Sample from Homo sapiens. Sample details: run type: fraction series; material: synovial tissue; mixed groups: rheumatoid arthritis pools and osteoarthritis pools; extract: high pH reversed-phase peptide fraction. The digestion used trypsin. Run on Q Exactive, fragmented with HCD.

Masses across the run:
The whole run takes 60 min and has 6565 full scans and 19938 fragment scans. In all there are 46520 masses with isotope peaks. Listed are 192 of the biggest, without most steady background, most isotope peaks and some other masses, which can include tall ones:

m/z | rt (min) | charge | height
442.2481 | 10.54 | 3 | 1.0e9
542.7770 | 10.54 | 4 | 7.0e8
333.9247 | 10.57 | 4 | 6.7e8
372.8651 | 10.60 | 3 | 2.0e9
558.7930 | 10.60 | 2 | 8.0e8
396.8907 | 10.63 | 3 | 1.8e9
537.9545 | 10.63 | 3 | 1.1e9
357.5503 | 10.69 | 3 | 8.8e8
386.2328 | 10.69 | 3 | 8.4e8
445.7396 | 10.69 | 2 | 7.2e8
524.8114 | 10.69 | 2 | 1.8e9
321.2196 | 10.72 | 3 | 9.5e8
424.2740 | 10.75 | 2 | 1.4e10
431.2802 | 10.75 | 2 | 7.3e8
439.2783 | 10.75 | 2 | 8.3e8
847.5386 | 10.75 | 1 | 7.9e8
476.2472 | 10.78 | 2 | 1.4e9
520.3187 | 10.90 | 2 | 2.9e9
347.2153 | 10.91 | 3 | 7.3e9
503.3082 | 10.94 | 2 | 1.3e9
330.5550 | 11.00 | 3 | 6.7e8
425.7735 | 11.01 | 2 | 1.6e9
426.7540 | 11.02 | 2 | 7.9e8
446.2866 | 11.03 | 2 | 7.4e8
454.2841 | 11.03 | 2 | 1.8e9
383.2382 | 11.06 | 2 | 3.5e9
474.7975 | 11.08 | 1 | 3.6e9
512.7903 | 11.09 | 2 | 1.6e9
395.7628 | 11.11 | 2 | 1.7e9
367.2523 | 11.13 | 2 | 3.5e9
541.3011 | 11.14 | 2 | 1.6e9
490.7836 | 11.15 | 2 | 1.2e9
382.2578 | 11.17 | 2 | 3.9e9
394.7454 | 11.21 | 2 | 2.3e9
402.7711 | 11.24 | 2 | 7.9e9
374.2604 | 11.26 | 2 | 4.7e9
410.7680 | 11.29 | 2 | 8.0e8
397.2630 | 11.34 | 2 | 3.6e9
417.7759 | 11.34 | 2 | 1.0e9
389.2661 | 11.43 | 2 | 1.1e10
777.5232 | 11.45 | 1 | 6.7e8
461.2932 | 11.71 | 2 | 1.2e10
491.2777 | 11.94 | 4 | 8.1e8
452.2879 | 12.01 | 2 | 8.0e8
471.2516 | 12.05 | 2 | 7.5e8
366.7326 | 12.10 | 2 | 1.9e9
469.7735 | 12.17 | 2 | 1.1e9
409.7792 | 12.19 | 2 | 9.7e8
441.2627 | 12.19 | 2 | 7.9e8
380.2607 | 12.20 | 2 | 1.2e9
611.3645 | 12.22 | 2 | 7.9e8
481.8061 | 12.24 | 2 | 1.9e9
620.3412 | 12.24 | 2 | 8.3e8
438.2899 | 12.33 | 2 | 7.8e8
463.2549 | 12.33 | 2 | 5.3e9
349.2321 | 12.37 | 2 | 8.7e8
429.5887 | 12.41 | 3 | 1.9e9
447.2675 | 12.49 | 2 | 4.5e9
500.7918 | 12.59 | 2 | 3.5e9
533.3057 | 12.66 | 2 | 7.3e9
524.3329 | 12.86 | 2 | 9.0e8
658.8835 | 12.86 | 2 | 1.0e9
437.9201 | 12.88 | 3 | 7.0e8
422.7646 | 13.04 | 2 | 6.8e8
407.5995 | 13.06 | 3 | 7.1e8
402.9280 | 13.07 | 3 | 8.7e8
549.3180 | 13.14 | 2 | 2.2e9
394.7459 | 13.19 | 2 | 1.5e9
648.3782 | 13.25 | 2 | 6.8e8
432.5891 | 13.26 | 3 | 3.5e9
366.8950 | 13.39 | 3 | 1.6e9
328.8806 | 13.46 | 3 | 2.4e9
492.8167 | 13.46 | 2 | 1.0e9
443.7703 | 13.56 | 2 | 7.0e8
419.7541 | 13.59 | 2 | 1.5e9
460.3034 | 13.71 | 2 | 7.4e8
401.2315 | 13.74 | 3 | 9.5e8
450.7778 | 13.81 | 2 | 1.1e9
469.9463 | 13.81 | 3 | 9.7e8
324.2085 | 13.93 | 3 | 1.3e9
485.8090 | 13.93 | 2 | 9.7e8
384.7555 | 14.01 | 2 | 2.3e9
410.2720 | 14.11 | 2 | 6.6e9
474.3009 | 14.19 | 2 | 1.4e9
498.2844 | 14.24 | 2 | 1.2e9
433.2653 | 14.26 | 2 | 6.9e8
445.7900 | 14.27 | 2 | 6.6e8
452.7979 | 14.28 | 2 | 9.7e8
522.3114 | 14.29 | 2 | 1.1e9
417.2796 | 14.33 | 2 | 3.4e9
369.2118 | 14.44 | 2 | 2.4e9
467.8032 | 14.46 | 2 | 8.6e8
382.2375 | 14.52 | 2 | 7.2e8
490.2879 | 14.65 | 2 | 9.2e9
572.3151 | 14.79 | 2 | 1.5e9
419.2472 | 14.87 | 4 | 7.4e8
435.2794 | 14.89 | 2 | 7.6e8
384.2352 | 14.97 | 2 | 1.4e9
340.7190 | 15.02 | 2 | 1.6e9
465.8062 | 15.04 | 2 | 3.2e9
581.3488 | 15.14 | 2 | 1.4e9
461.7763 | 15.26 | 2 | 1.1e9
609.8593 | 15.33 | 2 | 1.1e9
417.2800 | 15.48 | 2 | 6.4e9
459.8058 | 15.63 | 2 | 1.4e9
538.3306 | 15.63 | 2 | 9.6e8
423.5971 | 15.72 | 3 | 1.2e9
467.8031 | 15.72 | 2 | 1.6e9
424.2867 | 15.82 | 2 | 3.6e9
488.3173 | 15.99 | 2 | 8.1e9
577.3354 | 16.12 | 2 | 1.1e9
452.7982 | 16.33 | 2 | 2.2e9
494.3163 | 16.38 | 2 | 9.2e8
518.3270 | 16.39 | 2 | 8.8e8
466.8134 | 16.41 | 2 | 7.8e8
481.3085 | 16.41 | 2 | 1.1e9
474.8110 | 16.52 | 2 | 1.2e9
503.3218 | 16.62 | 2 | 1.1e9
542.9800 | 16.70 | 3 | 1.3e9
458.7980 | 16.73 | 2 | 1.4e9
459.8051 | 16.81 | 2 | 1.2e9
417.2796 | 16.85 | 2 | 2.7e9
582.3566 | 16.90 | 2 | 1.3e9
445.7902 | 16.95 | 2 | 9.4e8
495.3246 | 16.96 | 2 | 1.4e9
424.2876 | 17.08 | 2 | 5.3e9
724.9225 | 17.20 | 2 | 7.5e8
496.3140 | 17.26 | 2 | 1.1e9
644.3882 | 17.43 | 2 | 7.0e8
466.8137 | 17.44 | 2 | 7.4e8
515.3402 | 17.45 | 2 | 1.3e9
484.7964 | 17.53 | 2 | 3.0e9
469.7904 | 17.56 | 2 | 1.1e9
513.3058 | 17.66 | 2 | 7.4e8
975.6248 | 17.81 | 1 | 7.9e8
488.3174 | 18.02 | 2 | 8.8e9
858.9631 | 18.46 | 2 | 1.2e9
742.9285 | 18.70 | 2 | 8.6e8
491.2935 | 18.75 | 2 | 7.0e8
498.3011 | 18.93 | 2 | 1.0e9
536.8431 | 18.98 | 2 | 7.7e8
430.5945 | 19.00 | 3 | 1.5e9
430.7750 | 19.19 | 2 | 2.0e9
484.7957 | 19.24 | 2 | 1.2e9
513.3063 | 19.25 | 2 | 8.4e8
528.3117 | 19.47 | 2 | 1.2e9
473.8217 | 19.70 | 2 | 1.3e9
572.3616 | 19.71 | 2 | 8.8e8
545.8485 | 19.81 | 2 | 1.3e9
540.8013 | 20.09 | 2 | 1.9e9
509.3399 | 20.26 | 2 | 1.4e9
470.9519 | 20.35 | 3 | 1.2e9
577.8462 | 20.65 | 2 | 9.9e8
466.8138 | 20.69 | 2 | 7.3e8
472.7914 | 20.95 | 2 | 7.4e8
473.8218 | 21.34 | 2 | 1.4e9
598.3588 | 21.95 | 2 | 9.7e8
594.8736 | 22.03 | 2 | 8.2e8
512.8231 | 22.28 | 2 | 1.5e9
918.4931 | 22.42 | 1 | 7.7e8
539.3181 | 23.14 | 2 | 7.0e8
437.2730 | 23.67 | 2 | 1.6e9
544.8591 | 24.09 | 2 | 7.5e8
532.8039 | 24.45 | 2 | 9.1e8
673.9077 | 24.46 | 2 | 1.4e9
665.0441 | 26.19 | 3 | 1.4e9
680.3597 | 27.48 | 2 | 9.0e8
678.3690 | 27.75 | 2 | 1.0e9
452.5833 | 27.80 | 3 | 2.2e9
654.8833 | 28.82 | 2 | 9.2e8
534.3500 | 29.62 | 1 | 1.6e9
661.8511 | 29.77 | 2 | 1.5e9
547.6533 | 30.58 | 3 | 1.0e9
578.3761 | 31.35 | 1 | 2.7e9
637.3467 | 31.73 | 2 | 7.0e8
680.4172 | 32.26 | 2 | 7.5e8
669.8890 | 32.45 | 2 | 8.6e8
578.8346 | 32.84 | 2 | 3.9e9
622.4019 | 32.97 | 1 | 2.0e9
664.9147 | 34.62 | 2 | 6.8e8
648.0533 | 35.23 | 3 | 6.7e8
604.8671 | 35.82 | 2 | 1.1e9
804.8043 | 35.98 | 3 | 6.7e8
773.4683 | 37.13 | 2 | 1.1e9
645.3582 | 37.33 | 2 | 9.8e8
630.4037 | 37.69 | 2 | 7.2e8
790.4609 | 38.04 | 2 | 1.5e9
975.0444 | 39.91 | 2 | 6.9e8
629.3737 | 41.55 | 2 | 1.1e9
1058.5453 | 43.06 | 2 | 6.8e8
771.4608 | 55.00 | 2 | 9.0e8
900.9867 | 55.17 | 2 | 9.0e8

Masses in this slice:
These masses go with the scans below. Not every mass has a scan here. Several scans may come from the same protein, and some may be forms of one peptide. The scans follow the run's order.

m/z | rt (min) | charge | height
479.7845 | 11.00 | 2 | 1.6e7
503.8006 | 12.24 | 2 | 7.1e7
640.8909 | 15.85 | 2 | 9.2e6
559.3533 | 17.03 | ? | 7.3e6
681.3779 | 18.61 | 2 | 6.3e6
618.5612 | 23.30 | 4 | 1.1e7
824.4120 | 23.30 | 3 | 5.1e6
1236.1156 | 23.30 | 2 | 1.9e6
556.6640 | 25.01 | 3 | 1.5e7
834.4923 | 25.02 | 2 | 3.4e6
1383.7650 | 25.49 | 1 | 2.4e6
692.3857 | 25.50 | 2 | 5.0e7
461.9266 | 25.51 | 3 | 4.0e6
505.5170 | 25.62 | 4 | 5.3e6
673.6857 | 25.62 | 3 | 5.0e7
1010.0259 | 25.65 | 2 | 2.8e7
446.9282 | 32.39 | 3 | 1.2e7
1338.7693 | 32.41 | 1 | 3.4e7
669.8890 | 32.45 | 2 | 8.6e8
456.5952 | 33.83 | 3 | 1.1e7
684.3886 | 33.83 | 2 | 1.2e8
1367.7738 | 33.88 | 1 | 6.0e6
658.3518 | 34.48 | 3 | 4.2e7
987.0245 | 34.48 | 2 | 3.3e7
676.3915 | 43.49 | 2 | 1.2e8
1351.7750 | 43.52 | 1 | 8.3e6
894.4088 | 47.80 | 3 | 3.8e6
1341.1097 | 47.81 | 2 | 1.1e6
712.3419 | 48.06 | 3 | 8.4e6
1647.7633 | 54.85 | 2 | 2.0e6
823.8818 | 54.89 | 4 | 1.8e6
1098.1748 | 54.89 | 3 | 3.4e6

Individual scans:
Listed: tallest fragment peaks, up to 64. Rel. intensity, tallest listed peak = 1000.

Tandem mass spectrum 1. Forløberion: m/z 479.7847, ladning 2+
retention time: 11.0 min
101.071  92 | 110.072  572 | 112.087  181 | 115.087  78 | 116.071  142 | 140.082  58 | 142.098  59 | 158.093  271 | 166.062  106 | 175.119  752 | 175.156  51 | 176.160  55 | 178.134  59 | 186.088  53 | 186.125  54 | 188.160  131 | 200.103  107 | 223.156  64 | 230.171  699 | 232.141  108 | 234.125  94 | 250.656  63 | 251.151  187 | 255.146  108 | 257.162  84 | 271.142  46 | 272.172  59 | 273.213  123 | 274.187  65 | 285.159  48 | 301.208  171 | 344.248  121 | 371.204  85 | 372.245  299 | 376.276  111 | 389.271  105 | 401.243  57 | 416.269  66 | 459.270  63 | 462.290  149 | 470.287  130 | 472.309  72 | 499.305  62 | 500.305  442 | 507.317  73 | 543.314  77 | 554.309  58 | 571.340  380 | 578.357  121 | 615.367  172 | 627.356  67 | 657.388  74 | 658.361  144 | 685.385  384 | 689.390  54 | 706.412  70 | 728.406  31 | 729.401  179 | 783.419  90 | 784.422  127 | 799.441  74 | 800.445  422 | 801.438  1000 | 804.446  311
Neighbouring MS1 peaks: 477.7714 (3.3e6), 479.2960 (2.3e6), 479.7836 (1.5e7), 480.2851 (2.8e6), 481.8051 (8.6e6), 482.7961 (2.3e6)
Peak identities: [(101.071, "immonium Q"), (112.087, "immonium R-NH3"), (158.093, "y1-NH3"), (175.119, "y1"), (230.171, "intact tag"), (257.162, "y2-NH3"), (271.142, "internal AQA"), (273.213, "a1"), (274.187, "y2"), (301.208, "b1"), (344.248, "a2"), (371.204, "y3-NH3"), (372.245, "b2"), (459.270, "y4"), (472.309, "a3"), (500.305, "b3"), (554.309, "b4-NH3"), (571.340, "b4"), (657.388, "a5"), (658.361, "y6"), (685.385, "b5")]
Assignment: [TMT6plex]-AAQANVR
ID confidence: confident, 99%
Close rivals: none
Source protein: PDZ and LIM domain protein 5 (PDLIM5, Q96HC4)

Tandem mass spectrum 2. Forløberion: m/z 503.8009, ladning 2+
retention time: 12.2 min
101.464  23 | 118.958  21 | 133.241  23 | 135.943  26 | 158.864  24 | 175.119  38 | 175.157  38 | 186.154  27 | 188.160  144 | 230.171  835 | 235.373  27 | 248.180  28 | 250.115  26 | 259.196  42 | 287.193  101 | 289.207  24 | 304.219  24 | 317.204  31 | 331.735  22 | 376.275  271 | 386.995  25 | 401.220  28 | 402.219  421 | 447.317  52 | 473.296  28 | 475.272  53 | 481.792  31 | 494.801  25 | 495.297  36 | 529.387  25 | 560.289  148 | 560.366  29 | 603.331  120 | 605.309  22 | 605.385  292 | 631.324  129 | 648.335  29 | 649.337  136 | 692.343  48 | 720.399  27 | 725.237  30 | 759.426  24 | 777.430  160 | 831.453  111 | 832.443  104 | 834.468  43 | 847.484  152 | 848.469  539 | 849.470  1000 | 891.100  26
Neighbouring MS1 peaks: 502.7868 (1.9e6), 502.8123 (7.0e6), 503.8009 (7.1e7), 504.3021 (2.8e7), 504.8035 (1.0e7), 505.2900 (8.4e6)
Peak identities: no assignments
Assignment: unidentified

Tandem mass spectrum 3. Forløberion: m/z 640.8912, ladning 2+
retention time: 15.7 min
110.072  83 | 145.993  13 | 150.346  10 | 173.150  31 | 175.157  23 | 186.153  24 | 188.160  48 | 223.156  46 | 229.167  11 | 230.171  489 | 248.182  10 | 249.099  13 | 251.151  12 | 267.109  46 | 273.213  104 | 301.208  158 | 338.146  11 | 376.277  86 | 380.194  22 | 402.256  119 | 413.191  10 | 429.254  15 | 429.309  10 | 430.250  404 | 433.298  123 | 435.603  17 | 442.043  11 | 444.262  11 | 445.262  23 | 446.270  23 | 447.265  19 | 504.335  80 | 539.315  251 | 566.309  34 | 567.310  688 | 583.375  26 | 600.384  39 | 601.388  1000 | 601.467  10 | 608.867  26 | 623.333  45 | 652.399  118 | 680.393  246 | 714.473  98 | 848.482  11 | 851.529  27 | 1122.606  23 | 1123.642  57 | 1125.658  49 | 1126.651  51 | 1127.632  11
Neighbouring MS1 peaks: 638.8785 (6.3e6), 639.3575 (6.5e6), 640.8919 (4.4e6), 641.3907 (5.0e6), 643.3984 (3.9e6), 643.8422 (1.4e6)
Peak identities: [(110.072, "immonium H"), (223.156, "internal HI-CO"), (230.171, "intact tag"), (249.099, "internal EH-H2O"), (251.151, "internal HI"), (267.109, "internal EH"), (273.213, "a1"), (301.208, "b1"), (376.277, "y1"), (380.194, "internal EHI"), (402.256, "a2"), (430.250, "b2"), (433.298, "y2"), (504.335, "y3"), (539.315, "a3"), (567.310, "b3"), (583.375, "y4-H2O"), (601.388, "y4"), (652.399, "a4"), (680.393, "b4"), (714.473, "y5"), (848.482, "b6"), (851.529, "y6")]
Assignment: [TMT6plex]-AEHIPAGK[TMT6plex]
ID confidence: confident, 99%
Close rivals: none
Source protein: PDZ and LIM domain protein 5 (PDLIM5, Q96HC4)

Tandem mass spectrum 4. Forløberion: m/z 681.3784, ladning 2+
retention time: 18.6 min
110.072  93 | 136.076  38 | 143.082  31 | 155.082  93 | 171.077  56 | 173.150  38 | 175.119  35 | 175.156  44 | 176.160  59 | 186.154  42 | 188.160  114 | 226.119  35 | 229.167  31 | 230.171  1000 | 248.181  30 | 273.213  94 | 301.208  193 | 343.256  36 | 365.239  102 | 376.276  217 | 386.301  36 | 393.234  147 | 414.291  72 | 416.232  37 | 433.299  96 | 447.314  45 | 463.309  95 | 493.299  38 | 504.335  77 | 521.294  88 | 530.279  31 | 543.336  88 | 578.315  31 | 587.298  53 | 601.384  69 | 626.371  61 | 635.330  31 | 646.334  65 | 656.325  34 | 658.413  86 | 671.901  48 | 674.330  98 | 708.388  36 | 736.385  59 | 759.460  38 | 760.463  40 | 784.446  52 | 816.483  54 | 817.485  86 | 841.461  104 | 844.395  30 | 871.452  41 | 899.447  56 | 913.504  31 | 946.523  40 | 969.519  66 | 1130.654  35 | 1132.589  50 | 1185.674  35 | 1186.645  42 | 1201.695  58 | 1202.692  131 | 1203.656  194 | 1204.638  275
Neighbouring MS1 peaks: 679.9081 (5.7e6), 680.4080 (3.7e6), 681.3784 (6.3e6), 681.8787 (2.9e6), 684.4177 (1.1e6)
Peak identities: [(136.076, "immonium Y"), (230.171, "intact tag"), (365.239, "a1"), (376.276, "y1"), (393.234, "b1"), (463.309, "y2"), (493.299, "a2"), (521.294, "b2"), (578.315, "b3"), (626.371, "y3"), (635.330, "b4"), (708.388, "a5"), (736.385, "b5"), (784.446, "y5"), (841.461, "y6"), (871.452, "a6"), (899.447, "b6"), (969.519, "y7")]
Assignment: [TMT6plex]-YQGGTYSK[TMT6plex]
ID confidence: confident, 99%
Close rivals: none
Source protein: Fibrinogen gamma chain (FGG, P02679)

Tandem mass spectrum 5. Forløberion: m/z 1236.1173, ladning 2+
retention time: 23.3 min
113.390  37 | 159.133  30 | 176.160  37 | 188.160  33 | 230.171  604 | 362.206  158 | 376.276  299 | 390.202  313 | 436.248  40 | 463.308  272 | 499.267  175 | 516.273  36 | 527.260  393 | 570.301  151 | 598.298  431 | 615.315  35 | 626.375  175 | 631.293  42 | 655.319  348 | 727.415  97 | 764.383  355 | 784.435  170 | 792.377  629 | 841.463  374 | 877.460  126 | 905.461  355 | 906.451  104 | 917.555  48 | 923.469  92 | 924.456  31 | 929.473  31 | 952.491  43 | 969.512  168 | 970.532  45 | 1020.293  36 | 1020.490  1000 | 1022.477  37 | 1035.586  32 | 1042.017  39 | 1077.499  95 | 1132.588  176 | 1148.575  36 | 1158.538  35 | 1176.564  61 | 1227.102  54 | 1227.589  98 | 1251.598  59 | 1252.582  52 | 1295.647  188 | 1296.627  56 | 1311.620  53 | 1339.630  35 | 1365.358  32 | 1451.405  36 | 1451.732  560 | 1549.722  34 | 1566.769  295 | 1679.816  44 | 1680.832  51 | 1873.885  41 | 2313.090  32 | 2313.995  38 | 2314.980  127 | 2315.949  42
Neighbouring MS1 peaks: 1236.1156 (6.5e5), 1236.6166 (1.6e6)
Compared with scan 4, this peptide measures about 1109.48 Da heavier. The peaks in common include that scan's y1, y2, y3, y5, y6 and y7.
Peak identities: [(230.171, "intact tag"), (362.206, "a1"), (376.276, "y1"), (390.202, "b1"), (463.308, "y2"), (499.267, "a2"), (527.260, "b2"), (570.301, "a3"), (598.298, "b3"), (626.375, "y3"), (655.319, "b4"), (727.415, "y4"), (764.383, "a5"), (784.435, "y5"), (792.377, "b5"), (841.463, "y6"), (905.461, "b6"), (952.491, "y7-NH3"), (969.512, "y7"), (1020.490, "b7"), (1077.499, "b8"), (1132.588, "y8"), (1176.564, "b9"), (1227.102, "prec-H2O 2+"), (1227.589, "prec-NH3 2+"), (1295.647, "y9"), (1339.630, "b10"), (1451.732, "y11"), (1549.722, "y12-NH3"), (1566.769, "y12"), (1679.816, "y13"), (1680.832, "y13 iso1")]
Assignment: [TMT6plex]-C[Carbamidomethyl]HAGHLN[Deamidated]GVYYQGGTYSK[TMT6plex]
ID confidence: confident, 99%
Close rivals: none
Source protein: Fibrinogen gamma chain (FGG, P02679)

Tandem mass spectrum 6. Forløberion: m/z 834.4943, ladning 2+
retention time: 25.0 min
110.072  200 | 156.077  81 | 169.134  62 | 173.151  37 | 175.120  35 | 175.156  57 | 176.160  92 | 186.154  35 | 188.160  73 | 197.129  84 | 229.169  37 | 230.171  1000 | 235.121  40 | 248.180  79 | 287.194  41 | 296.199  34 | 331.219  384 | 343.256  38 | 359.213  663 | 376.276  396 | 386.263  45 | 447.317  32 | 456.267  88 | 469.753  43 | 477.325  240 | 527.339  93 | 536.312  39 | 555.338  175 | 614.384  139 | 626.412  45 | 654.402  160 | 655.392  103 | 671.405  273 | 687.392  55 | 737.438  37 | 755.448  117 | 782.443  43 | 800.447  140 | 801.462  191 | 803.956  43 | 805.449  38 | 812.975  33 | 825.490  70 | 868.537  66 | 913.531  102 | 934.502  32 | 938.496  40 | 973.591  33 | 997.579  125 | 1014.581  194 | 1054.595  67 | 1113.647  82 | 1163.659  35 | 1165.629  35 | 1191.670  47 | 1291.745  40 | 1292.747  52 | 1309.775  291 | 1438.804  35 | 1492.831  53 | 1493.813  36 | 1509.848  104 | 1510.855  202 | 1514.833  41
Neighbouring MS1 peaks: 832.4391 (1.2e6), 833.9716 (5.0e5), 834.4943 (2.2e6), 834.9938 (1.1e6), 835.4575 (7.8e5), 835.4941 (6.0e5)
Peak identities: [(110.072, "immonium H"), (169.134, "internal PV-CO"), (197.129, "internal PV"), (230.171, "intact tag"), (296.199, "internal PVV"), (331.219, "a1"), (359.213, "b1"), (376.276, "y1"), (456.267, "b2"), (477.325, "y2"), (527.339, "a3"), (555.338, "b3"), (614.384, "y3"), (626.412, "a4"), (654.402, "b4"), (655.392, "y10 2+"), (671.405, "y4"), (737.438, "b5-H2O"), (755.448, "b5"), (782.443, "y5-H2O"), (800.447, "y5"), (825.490, "prec-H2O 2+"), (868.537, "b6"), (913.531, "y6"), (997.579, "b7"), (1014.581, "y7"), (1054.595, "b8"), (1113.647, "y8"), (1163.659, "a9"), (1191.670, "b9"), (1292.747, "y10-NH3"), (1309.775, "y10")]
Assignment: [TMT6plex]-EPVVTLEGHTK[TMT6plex]
ID confidence: confident, 99%
Close rivals: none
Source protein: Coronin-1A (CORO1A, P31146)

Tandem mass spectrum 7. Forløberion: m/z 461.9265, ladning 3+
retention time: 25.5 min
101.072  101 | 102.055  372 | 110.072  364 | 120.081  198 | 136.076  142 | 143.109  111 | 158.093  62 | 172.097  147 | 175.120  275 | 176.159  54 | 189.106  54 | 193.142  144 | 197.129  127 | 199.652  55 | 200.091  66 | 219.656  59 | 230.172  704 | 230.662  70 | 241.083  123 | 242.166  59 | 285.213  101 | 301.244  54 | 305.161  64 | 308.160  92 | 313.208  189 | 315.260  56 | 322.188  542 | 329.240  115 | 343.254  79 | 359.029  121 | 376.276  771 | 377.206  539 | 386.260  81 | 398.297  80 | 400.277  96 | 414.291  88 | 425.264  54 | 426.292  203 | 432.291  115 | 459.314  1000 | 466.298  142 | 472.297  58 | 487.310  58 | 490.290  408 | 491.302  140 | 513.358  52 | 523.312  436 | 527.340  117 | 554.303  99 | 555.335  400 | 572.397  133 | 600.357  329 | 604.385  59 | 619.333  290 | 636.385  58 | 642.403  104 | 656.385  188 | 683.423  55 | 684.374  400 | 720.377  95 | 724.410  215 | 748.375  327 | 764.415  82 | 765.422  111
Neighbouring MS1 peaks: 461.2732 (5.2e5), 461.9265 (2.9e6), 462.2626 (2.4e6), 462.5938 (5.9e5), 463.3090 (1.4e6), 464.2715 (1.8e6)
Peak identities: [(102.055, "immonium E"), (230.172, "intact tag"), (376.276, "y1"), (377.206, "b1"), (426.292, "b2-CH4SO"), (459.314, "y2-CH4SO"), (490.290, "b2"), (523.312, "y2"), (555.335, "b3-CH4SO"), (572.397, "y3-CH4SO"), (619.333, "b3"), (684.374, "b4-CH4SO"), (720.377, "a4"), (748.375, "b4")]
Assignment: [TMT6plex]-M[Oxidation]LEEIM[Oxidation]K[TMT6plex]
ID confidence: confident, 99%
Close rivals: none
Source protein: Fibrinogen gamma chain (FGG, P02679)

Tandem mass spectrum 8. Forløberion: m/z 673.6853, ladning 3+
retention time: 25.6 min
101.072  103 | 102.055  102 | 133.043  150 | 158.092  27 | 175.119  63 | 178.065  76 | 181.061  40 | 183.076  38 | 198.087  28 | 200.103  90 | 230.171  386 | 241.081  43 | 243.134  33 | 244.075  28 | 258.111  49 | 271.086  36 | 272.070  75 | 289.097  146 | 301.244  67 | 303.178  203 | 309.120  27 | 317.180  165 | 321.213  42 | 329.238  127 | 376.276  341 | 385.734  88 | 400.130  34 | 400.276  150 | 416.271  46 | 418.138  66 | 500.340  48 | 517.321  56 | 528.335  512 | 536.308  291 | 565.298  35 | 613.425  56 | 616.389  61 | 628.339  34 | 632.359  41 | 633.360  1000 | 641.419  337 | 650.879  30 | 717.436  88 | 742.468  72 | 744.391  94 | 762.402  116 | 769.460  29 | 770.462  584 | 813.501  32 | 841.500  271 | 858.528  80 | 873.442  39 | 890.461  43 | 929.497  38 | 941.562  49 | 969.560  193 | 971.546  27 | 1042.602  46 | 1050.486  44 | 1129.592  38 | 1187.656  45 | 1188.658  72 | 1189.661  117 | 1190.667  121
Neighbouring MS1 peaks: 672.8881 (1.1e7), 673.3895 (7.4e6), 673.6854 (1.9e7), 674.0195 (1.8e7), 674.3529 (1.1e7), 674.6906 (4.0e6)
Peak identities: [(101.072, "immonium Q"), (102.055, "immonium E"), (133.043, "immonium C(cam)"), (200.103, "internal AQ"), (230.171, "intact tag"), (243.134, "internal LE"), (258.111, "internal QE"), (289.097, "internal QC[Carbamidomethyl]"), (301.244, "a1"), (317.180, "y3 2+"), (329.238, "b1"), (376.276, "y1"), (400.130, "internal C[Carbamidomethyl]QE-H2O"), (400.276, "b2"), (418.138, "internal C[Carbamidomethyl]QE"), (500.340, "a3"), (528.335, "b3"), (536.308, "y2"), (613.425, "a4"), (633.360, "y3"), (641.419, "b4"), (742.468, "a5"), (744.391, "y4-H2O"), (762.402, "y4"), (770.462, "b5"), (813.501, "a6"), (841.500, "b6"), (873.442, "y5-NH3"), (890.461, "y5"), (941.562, "a7"), (969.560, "b7"), (1050.486, "y6"), (1129.592, "b8")]
Assignment: [TMT6plex]-VAQLEAQC[Carbamidomethyl]QEPC[Carbamidomethyl]K[TMT6plex]
ID confidence: confident, 99%
Close rivals: none
Source protein: Fibrinogen gamma chain (FGG, P02679)

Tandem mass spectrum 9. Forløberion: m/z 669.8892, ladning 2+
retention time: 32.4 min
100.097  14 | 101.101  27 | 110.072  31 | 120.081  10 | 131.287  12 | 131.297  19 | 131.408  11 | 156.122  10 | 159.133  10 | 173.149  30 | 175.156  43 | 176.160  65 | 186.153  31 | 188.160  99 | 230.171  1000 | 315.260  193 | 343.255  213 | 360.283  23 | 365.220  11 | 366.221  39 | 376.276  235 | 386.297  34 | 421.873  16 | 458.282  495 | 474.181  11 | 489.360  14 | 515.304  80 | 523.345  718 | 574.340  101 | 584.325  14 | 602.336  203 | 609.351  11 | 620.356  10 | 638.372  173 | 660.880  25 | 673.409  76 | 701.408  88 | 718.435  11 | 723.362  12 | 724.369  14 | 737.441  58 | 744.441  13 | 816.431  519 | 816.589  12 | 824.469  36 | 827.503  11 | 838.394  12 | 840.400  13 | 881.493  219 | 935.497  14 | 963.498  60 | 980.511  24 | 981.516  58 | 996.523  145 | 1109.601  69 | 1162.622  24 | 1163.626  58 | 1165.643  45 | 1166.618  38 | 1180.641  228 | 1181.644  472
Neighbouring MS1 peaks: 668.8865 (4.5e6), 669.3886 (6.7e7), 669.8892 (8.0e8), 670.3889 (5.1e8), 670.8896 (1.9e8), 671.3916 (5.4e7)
Peak identities: [(120.081, "immonium F"), (230.171, "intact tag"), (315.260, "a1"), (343.255, "b1"), (376.276, "y1"), (458.282, "b2"), (515.304, "b3"), (523.345, "y2"), (574.340, "a4"), (584.325, "b4-H2O"), (602.336, "b4"), (620.356, "y3-H2O"), (638.372, "y3"), (660.880, "prec-H2O 2+"), (673.409, "a5"), (701.408, "b5"), (737.441, "y4"), (816.431, "b6"), (824.469, "y5"), (881.493, "y6"), (963.498, "b7"), (996.523, "y7")]
Assignment: [TMT6plex]-LDGSVDFK[TMT6plex]
ID confidence: confident, 99%
Close rivals: none
Source protein: Fibrinogen gamma chain (FGG, P02679)

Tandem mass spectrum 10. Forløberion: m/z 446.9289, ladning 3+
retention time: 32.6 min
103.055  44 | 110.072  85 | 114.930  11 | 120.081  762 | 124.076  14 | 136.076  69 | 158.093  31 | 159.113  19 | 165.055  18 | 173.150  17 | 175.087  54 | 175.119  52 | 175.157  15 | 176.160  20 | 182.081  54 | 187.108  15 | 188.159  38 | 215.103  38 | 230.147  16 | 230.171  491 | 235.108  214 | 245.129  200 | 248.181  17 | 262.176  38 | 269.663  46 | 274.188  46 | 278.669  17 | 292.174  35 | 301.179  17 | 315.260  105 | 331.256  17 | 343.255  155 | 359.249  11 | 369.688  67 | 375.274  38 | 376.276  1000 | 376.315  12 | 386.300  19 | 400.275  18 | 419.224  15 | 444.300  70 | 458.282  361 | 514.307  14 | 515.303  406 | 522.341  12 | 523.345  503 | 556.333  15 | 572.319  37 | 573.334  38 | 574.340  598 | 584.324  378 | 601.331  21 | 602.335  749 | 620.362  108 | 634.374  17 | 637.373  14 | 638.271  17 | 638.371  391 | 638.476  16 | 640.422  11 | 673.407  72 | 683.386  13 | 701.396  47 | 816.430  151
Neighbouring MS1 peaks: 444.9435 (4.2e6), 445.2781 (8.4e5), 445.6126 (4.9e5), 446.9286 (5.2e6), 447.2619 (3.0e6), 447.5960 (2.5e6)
The same neutral mass as scan 9, in a different charge state and at about the same time. Recurring here: that scan's b1, b2, b3, b4, b6, y1, y2 and y3.
Peak identities: [(120.081, "immonium F"), (159.113, "internal SV-CO"), (187.108, "internal SV"), (215.103, "internal VD"), (230.171, "intact tag"), (262.176, "y2 2+"), (315.260, "a1"), (343.255, "b1"), (359.249, "y1-NH3"), (376.276, "y1"), (458.282, "b2"), (515.303, "b3"), (523.345, "y2"), (574.340, "a4"), (584.324, "b4-H2O"), (602.335, "b4"), (620.362, "y3-H2O"), (638.371, "y3"), (816.430, "b6")]
Assignment: [TMT6plex]-LDGSVDFK[TMT6plex]
ID confidence: confident, 99%
Close rivals: none
Source protein: Fibrinogen gamma chain (FGG, P02679)

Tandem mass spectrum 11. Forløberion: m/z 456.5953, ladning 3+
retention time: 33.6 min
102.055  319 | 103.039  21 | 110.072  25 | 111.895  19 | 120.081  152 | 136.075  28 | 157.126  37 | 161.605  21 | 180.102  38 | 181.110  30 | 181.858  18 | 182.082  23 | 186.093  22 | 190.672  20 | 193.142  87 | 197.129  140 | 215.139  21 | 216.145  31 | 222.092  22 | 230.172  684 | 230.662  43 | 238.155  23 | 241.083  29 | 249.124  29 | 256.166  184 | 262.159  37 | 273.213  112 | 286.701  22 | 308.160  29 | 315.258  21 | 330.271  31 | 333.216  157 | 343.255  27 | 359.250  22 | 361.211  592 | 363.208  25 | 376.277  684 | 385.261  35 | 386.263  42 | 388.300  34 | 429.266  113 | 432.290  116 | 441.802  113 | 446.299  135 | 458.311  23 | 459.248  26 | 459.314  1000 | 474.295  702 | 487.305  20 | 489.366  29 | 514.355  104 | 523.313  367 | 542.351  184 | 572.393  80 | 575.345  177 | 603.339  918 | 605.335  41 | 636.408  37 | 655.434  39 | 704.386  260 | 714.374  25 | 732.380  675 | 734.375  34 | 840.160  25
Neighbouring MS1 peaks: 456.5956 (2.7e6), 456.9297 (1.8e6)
Compared with scan 7, this peptide measures about 15.99 Da lighter. Shared peaks include scan 7's y1 and y2. Moved by the same mass: scan 7's b1 to 361.211, b2 to 474.295, b3 to 603.339, b4 to 732.380.
Peak identities: [(102.055, "immonium E"), (230.172, "intact tag"), (262.159, "y2 2+"), (333.216, "a1"), (359.250, "y1-NH3"), (361.211, "b1"), (376.277, "y1"), (446.299, "a2"), (459.314, "y2-CH4SO"), (474.295, "b2"), (523.313, "y2"), (575.345, "a3"), (603.339, "b3"), (704.386, "a4"), (714.374, "b4-H2O"), (732.380, "b4")]
Assignment: [TMT6plex]-MLEEIM[Oxidation]K[TMT6plex]
ID confidence: confident, 99%
Close rivals: none
Source protein: Fibrinogen gamma chain (FGG, P02679)

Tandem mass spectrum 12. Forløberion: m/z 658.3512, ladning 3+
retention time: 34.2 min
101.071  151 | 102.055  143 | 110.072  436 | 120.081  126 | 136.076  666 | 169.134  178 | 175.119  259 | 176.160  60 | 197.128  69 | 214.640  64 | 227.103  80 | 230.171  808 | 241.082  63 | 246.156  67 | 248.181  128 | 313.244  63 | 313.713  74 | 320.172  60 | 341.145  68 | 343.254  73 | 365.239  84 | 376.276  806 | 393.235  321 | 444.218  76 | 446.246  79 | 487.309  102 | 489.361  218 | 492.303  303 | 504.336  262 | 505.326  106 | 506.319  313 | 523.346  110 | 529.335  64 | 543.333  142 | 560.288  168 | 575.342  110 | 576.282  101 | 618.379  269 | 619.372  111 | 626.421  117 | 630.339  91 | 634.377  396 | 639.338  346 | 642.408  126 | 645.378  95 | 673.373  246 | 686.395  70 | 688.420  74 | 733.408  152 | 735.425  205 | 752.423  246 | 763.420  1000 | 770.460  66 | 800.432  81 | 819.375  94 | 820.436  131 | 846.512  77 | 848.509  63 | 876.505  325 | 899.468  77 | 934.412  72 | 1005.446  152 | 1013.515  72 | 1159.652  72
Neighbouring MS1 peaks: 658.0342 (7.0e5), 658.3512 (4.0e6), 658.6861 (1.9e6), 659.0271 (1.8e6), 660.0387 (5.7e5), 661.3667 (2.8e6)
Peak identities: [(101.071, "immonium Q"), (102.055, "immonium E"), (136.076, "immonium Y"), (230.171, "intact tag"), (365.239, "a1"), (376.276, "y1"), (393.235, "b1"), (487.309, "y2-NH3"), (504.336, "y2"), (506.319, "b2"), (618.379, "y3"), (634.377, "b3"), (733.408, "y4"), (735.425, "a4"), (763.420, "b4"), (820.436, "y5"), (848.509, "a5"), (876.505, "b5")]
Assignment: [TMT6plex]-YLQEIYNSN[Deamidated]NQK[TMT6plex]
ID confidence: fairly confident, 85%
Close rivals: [TMT6plex]-YLQEIYNSNN[Deamidated]QK[TMT6plex], doubtful, 10%
Source protein: Fibrinogen gamma chain (FGG, P02679)

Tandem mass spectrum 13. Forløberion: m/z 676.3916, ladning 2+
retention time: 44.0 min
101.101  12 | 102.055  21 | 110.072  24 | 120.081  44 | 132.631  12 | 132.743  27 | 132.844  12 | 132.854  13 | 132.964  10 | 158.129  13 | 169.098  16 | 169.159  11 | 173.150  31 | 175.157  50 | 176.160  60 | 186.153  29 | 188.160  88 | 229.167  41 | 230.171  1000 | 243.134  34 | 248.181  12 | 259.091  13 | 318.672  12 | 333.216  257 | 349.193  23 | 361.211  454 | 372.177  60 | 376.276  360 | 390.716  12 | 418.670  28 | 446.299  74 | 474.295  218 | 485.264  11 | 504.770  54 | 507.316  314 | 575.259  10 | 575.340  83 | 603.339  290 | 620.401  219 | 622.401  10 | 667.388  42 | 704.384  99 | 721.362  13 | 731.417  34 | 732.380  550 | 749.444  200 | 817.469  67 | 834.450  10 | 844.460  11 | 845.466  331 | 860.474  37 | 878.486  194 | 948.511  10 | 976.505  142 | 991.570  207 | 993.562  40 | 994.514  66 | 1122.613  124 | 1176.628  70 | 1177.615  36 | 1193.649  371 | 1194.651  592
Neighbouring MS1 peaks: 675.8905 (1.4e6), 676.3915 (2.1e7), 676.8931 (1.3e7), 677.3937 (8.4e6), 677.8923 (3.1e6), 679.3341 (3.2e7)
Relative to scan 11, the neutral mass is about 16.00 Da lighter. Recurring here: that scan's b1, b2, b3, b4 and y1. Moved by the same mass: that scan's y2 to 507.316.
Peak identities: [(102.055, "immonium E"), (230.171, "intact tag"), (243.134, "internal LE"), (259.091, "internal EE"), (333.216, "a1"), (361.211, "b1"), (372.177, "internal LEE"), (376.276, "y1"), (446.299, "a2"), (474.295, "b2"), (485.264, "internal LEEI"), (507.316, "y2"), (575.340, "a3"), (603.339, "b3"), (620.401, "y3"), (667.388, "prec-H2O 2+"), (704.384, "a4"), (732.380, "b4"), (749.444, "y4"), (817.469, "a5"), (845.466, "b5"), (860.474, "y5-H2O"), (878.486, "y5"), (948.511, "a6"), (976.505, "b6"), (991.570, "y6")]
Assignment: [TMT6plex]-MLEEIMK[TMT6plex]
ID confidence: confident, 99%
Close rivals: none
Source protein: Fibrinogen gamma chain (FGG, P02679)

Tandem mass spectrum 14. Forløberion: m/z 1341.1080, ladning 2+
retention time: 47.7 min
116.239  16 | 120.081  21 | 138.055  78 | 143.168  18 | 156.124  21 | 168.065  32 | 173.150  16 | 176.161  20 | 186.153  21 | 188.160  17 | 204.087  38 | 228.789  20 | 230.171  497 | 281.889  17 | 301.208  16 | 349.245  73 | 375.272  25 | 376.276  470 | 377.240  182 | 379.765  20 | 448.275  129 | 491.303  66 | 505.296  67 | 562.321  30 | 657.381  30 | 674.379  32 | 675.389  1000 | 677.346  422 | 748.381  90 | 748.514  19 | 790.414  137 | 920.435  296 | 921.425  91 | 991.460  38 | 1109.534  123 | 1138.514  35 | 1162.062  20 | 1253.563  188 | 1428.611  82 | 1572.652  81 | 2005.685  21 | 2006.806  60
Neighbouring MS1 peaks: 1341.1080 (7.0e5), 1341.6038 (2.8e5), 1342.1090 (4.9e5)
Peak identities: [(120.081, "immonium F"), (230.171, "intact tag"), (349.245, "a1"), (376.276, "y1"), (377.240, "b1"), (448.275, "b2"), (491.303, "y2"), (505.296, "b3"), (562.321, "b4"), (657.381, "y4-H2O"), (675.389, "y4"), (677.346, "b5"), (748.381, "b6"), (790.414, "y5"), (920.435, "b8"), (991.460, "b9"), (1109.534, "y8"), (1253.563, "b11"), (2006.806, "b18")]
Assignment: [TMT6plex]-FAGGDAGDAFDGFDFGDDPSDK[TMT6plex]
ID confidence: confident, 99%
Close rivals: none
Source protein: Fibrinogen gamma chain (FGG, P02679)

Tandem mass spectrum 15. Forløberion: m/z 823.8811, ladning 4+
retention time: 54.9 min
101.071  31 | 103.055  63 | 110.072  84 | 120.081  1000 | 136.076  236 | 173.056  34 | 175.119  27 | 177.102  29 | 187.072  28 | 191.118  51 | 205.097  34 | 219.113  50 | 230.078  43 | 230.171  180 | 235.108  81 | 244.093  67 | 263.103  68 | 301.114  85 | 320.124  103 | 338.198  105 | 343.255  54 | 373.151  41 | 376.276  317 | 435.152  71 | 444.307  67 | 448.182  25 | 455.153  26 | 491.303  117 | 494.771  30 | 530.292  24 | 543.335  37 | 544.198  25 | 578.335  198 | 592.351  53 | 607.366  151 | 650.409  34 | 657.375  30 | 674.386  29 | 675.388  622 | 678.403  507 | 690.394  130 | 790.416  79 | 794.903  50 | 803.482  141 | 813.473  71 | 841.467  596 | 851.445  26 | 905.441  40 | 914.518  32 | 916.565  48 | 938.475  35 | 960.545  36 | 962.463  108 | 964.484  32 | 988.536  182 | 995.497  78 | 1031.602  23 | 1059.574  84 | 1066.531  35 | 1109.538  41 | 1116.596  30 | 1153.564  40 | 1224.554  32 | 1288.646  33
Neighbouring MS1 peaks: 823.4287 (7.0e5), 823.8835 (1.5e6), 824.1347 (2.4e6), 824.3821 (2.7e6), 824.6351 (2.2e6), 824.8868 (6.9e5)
Relative to scan 14, the neutral mass is about 611.29 Da heavier. The peaks in common include that scan's y1, y2, y4, y5 and y8. Moved by the same mass: that scan's b1 to 988.536 (b6 here), b2 to 1059.574 (b7 here), b3 to 1116.596 (b8 here), b5 to 1288.646 (b10 here).
Peak identities: [(120.081, "immonium F"), (136.076, "immonium Y"), (173.056, "internal GD"), (177.102, "internal GF-CO"), (187.072, "internal DA"), (191.118, "internal FA-CO"), (205.097, "internal GF"), (219.113, "internal FA"), (230.078, "internal GGD"), (230.171, "intact tag"), (235.108, "internal YA"), (244.093, "internal GDA"), (263.103, "internal FD"), (301.114, "internal AGGD"), (320.124, "internal FDG"), (338.198, "y4 2+"), (343.255, "b1"), (376.276, "y1"), (435.152, "internal DGFD"), (444.307, "b2"), (491.303, "y2"), (578.335, "y3"), (607.366, "b3"), (650.409, "a4"), (657.375, "y4-H2O"), (675.388, "y4"), (678.403, "b4"), (790.416, "y5"), (813.473, "a5"), (841.467, "b5"), (905.441, "y6"), (960.545, "a6"), (962.463, "y7"), (988.536, "b6"), (1059.574, "b7"), (1109.538, "y8"), (1116.596, "b8"), (1224.554, "y9"), (1288.646, "b10")]
Assignment: [TMT6plex]-LTYAYFAGGDAGDAFDGFDFGDDPSDK[TMT6plex]
ID confidence: confident, 99%
Close rivals: none
Source protein: Fibrinogen gamma chain (FGG, P02679)

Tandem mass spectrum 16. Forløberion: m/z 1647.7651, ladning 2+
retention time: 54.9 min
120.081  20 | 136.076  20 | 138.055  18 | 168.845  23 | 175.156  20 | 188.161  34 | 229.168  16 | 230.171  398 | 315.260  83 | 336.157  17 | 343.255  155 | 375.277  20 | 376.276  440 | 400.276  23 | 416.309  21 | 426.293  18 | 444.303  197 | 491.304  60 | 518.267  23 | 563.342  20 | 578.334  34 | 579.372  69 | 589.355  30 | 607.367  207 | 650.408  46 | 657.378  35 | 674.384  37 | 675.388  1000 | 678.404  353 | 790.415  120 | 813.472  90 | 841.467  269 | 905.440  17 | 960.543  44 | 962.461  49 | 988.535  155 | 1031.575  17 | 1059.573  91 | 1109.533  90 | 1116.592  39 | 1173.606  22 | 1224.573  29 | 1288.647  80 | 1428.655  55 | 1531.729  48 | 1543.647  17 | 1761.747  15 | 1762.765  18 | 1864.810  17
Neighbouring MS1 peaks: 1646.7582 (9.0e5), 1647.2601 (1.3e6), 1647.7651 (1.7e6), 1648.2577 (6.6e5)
Peak identities: [(120.081, "immonium F"), (136.076, "immonium Y"), (230.171, "intact tag"), (315.260, "a1"), (336.157, "internal TYA"), (343.255, "b1"), (376.276, "y1"), (416.309, "a2"), (426.293, "b2-H2O"), (444.303, "b2"), (491.304, "y2"), (578.334, "y3"), (579.372, "a3"), (589.355, "b3-H2O"), (607.367, "b3"), (650.408, "a4"), (657.378, "y4-H2O"), (675.388, "y4"), (678.404, "b4"), (790.415, "y5"), (813.472, "a5"), (841.467, "b5"), (905.440, "y6"), (960.543, "a6"), (962.461, "y7"), (988.535, "b6"), (1031.575, "a7"), (1059.573, "b7"), (1109.533, "y8"), (1116.592, "b8"), (1173.606, "b9"), (1288.647, "b10"), (1428.655, "y11"), (1531.729, "b13")]
Assignment: [TMT6plex]-LTYAYFAGGDAGDAFDGFDFGDDPSDK[TMT6plex] as its M+2 isotope
ID confidence: confident, 99%
Close rivals: none
Source protein: Fibrinogen gamma chain (FGG, P02679)

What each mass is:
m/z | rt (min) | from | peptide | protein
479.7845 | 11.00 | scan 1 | [TMT6plex]-AAQANVR | PDLIM5
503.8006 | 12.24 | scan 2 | unknown | -
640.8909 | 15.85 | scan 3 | [TMT6plex]-AEHIPAGK[TMT6plex] | PDLIM5
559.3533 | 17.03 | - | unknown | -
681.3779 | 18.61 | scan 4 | [TMT6plex]-YQGGTYSK[TMT6plex] | FGG
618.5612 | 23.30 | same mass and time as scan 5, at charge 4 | [TMT6plex]-C[Carbamidomethyl]HAGHLN[Deamidated]GVYYQGGTYSK[TMT6plex] | FGG
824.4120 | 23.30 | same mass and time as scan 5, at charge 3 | [TMT6plex]-C[Carbamidomethyl]HAGHLN[Deamidated]GVYYQGGTYSK[TMT6plex] | FGG
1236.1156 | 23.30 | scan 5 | [TMT6plex]-C[Carbamidomethyl]HAGHLN[Deamidated]GVYYQGGTYSK[TMT6plex] | FGG
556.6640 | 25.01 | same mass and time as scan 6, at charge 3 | [TMT6plex]-EPVVTLEGHTK[TMT6plex] | CORO1A
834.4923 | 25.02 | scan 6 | [TMT6plex]-EPVVTLEGHTK[TMT6plex] | CORO1A
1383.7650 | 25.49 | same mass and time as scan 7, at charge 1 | [TMT6plex]-M[Oxidation]LEEIM[Oxidation]K[TMT6plex] | FGG
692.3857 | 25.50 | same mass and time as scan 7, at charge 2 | [TMT6plex]-M[Oxidation]LEEIM[Oxidation]K[TMT6plex] | FGG
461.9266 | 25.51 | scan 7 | [TMT6plex]-M[Oxidation]LEEIM[Oxidation]K[TMT6plex] | FGG
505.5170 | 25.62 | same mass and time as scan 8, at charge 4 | [TMT6plex]-VAQLEAQC[Carbamidomethyl]QEPC[Carbamidomethyl]K[TMT6plex] | FGG
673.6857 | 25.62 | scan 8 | [TMT6plex]-VAQLEAQC[Carbamidomethyl]QEPC[Carbamidomethyl]K[TMT6plex] | FGG
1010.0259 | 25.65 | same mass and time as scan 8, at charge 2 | [TMT6plex]-VAQLEAQC[Carbamidomethyl]QEPC[Carbamidomethyl]K[TMT6plex] | FGG
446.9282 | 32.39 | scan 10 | [TMT6plex]-LDGSVDFK[TMT6plex] | FGG
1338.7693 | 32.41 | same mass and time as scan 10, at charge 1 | [TMT6plex]-LDGSVDFK[TMT6plex] | FGG
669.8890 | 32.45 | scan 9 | [TMT6plex]-LDGSVDFK[TMT6plex] | FGG
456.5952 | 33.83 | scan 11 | [TMT6plex]-MLEEIM[Oxidation]K[TMT6plex] | FGG
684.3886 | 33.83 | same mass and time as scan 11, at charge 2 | [TMT6plex]-MLEEIM[Oxidation]K[TMT6plex] | FGG
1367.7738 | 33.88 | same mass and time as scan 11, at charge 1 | [TMT6plex]-MLEEIM[Oxidation]K[TMT6plex] | FGG
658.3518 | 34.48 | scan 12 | [TMT6plex]-YLQEIYNSN[Deamidated]NQK[TMT6plex] (site uncertain) | FGG
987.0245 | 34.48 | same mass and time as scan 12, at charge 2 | [TMT6plex]-YLQEIYNSN[Deamidated]NQK[TMT6plex] (site uncertain) | FGG
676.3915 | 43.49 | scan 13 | [TMT6plex]-MLEEIMK[TMT6plex] | FGG
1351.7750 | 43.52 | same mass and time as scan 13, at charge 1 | [TMT6plex]-MLEEIMK[TMT6plex] | FGG
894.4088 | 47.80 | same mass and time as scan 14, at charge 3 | [TMT6plex]-FAGGDAGDAFDGFDFGDDPSDK[TMT6plex] | FGG
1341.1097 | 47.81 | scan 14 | [TMT6plex]-FAGGDAGDAFDGFDFGDDPSDK[TMT6plex] | FGG
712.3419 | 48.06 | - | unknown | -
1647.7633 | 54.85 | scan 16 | [TMT6plex]-LTYAYFAGGDAGDAFDGFDFGDDPSDK[TMT6plex] as its M+2 isotope | FGG
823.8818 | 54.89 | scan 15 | [TMT6plex]-LTYAYFAGGDAGDAFDGFDFGDDPSDK[TMT6plex] | FGG
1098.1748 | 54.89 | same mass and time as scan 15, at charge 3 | [TMT6plex]-LTYAYFAGGDAGDAFDGFDFGDDPSDK[TMT6plex] | FGG

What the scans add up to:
- Scans 1 and 3: 2 peptides of PDZ and LIM domain protein 5 (PDLIM5, Q96HC4). These scans cover residues 39-45 and 408-415 of its 596 residues.
- Scans 4, 5, 7, 8, 9, 10, 11, 12, 13, 14, 15 and 16: 8 peptides of Fibrinogen gamma chain (FGG, P02679). These scans cover residues 115-121, 135-146, 154-166, 224-231, 302-328 and 365-382 of its 453 residues.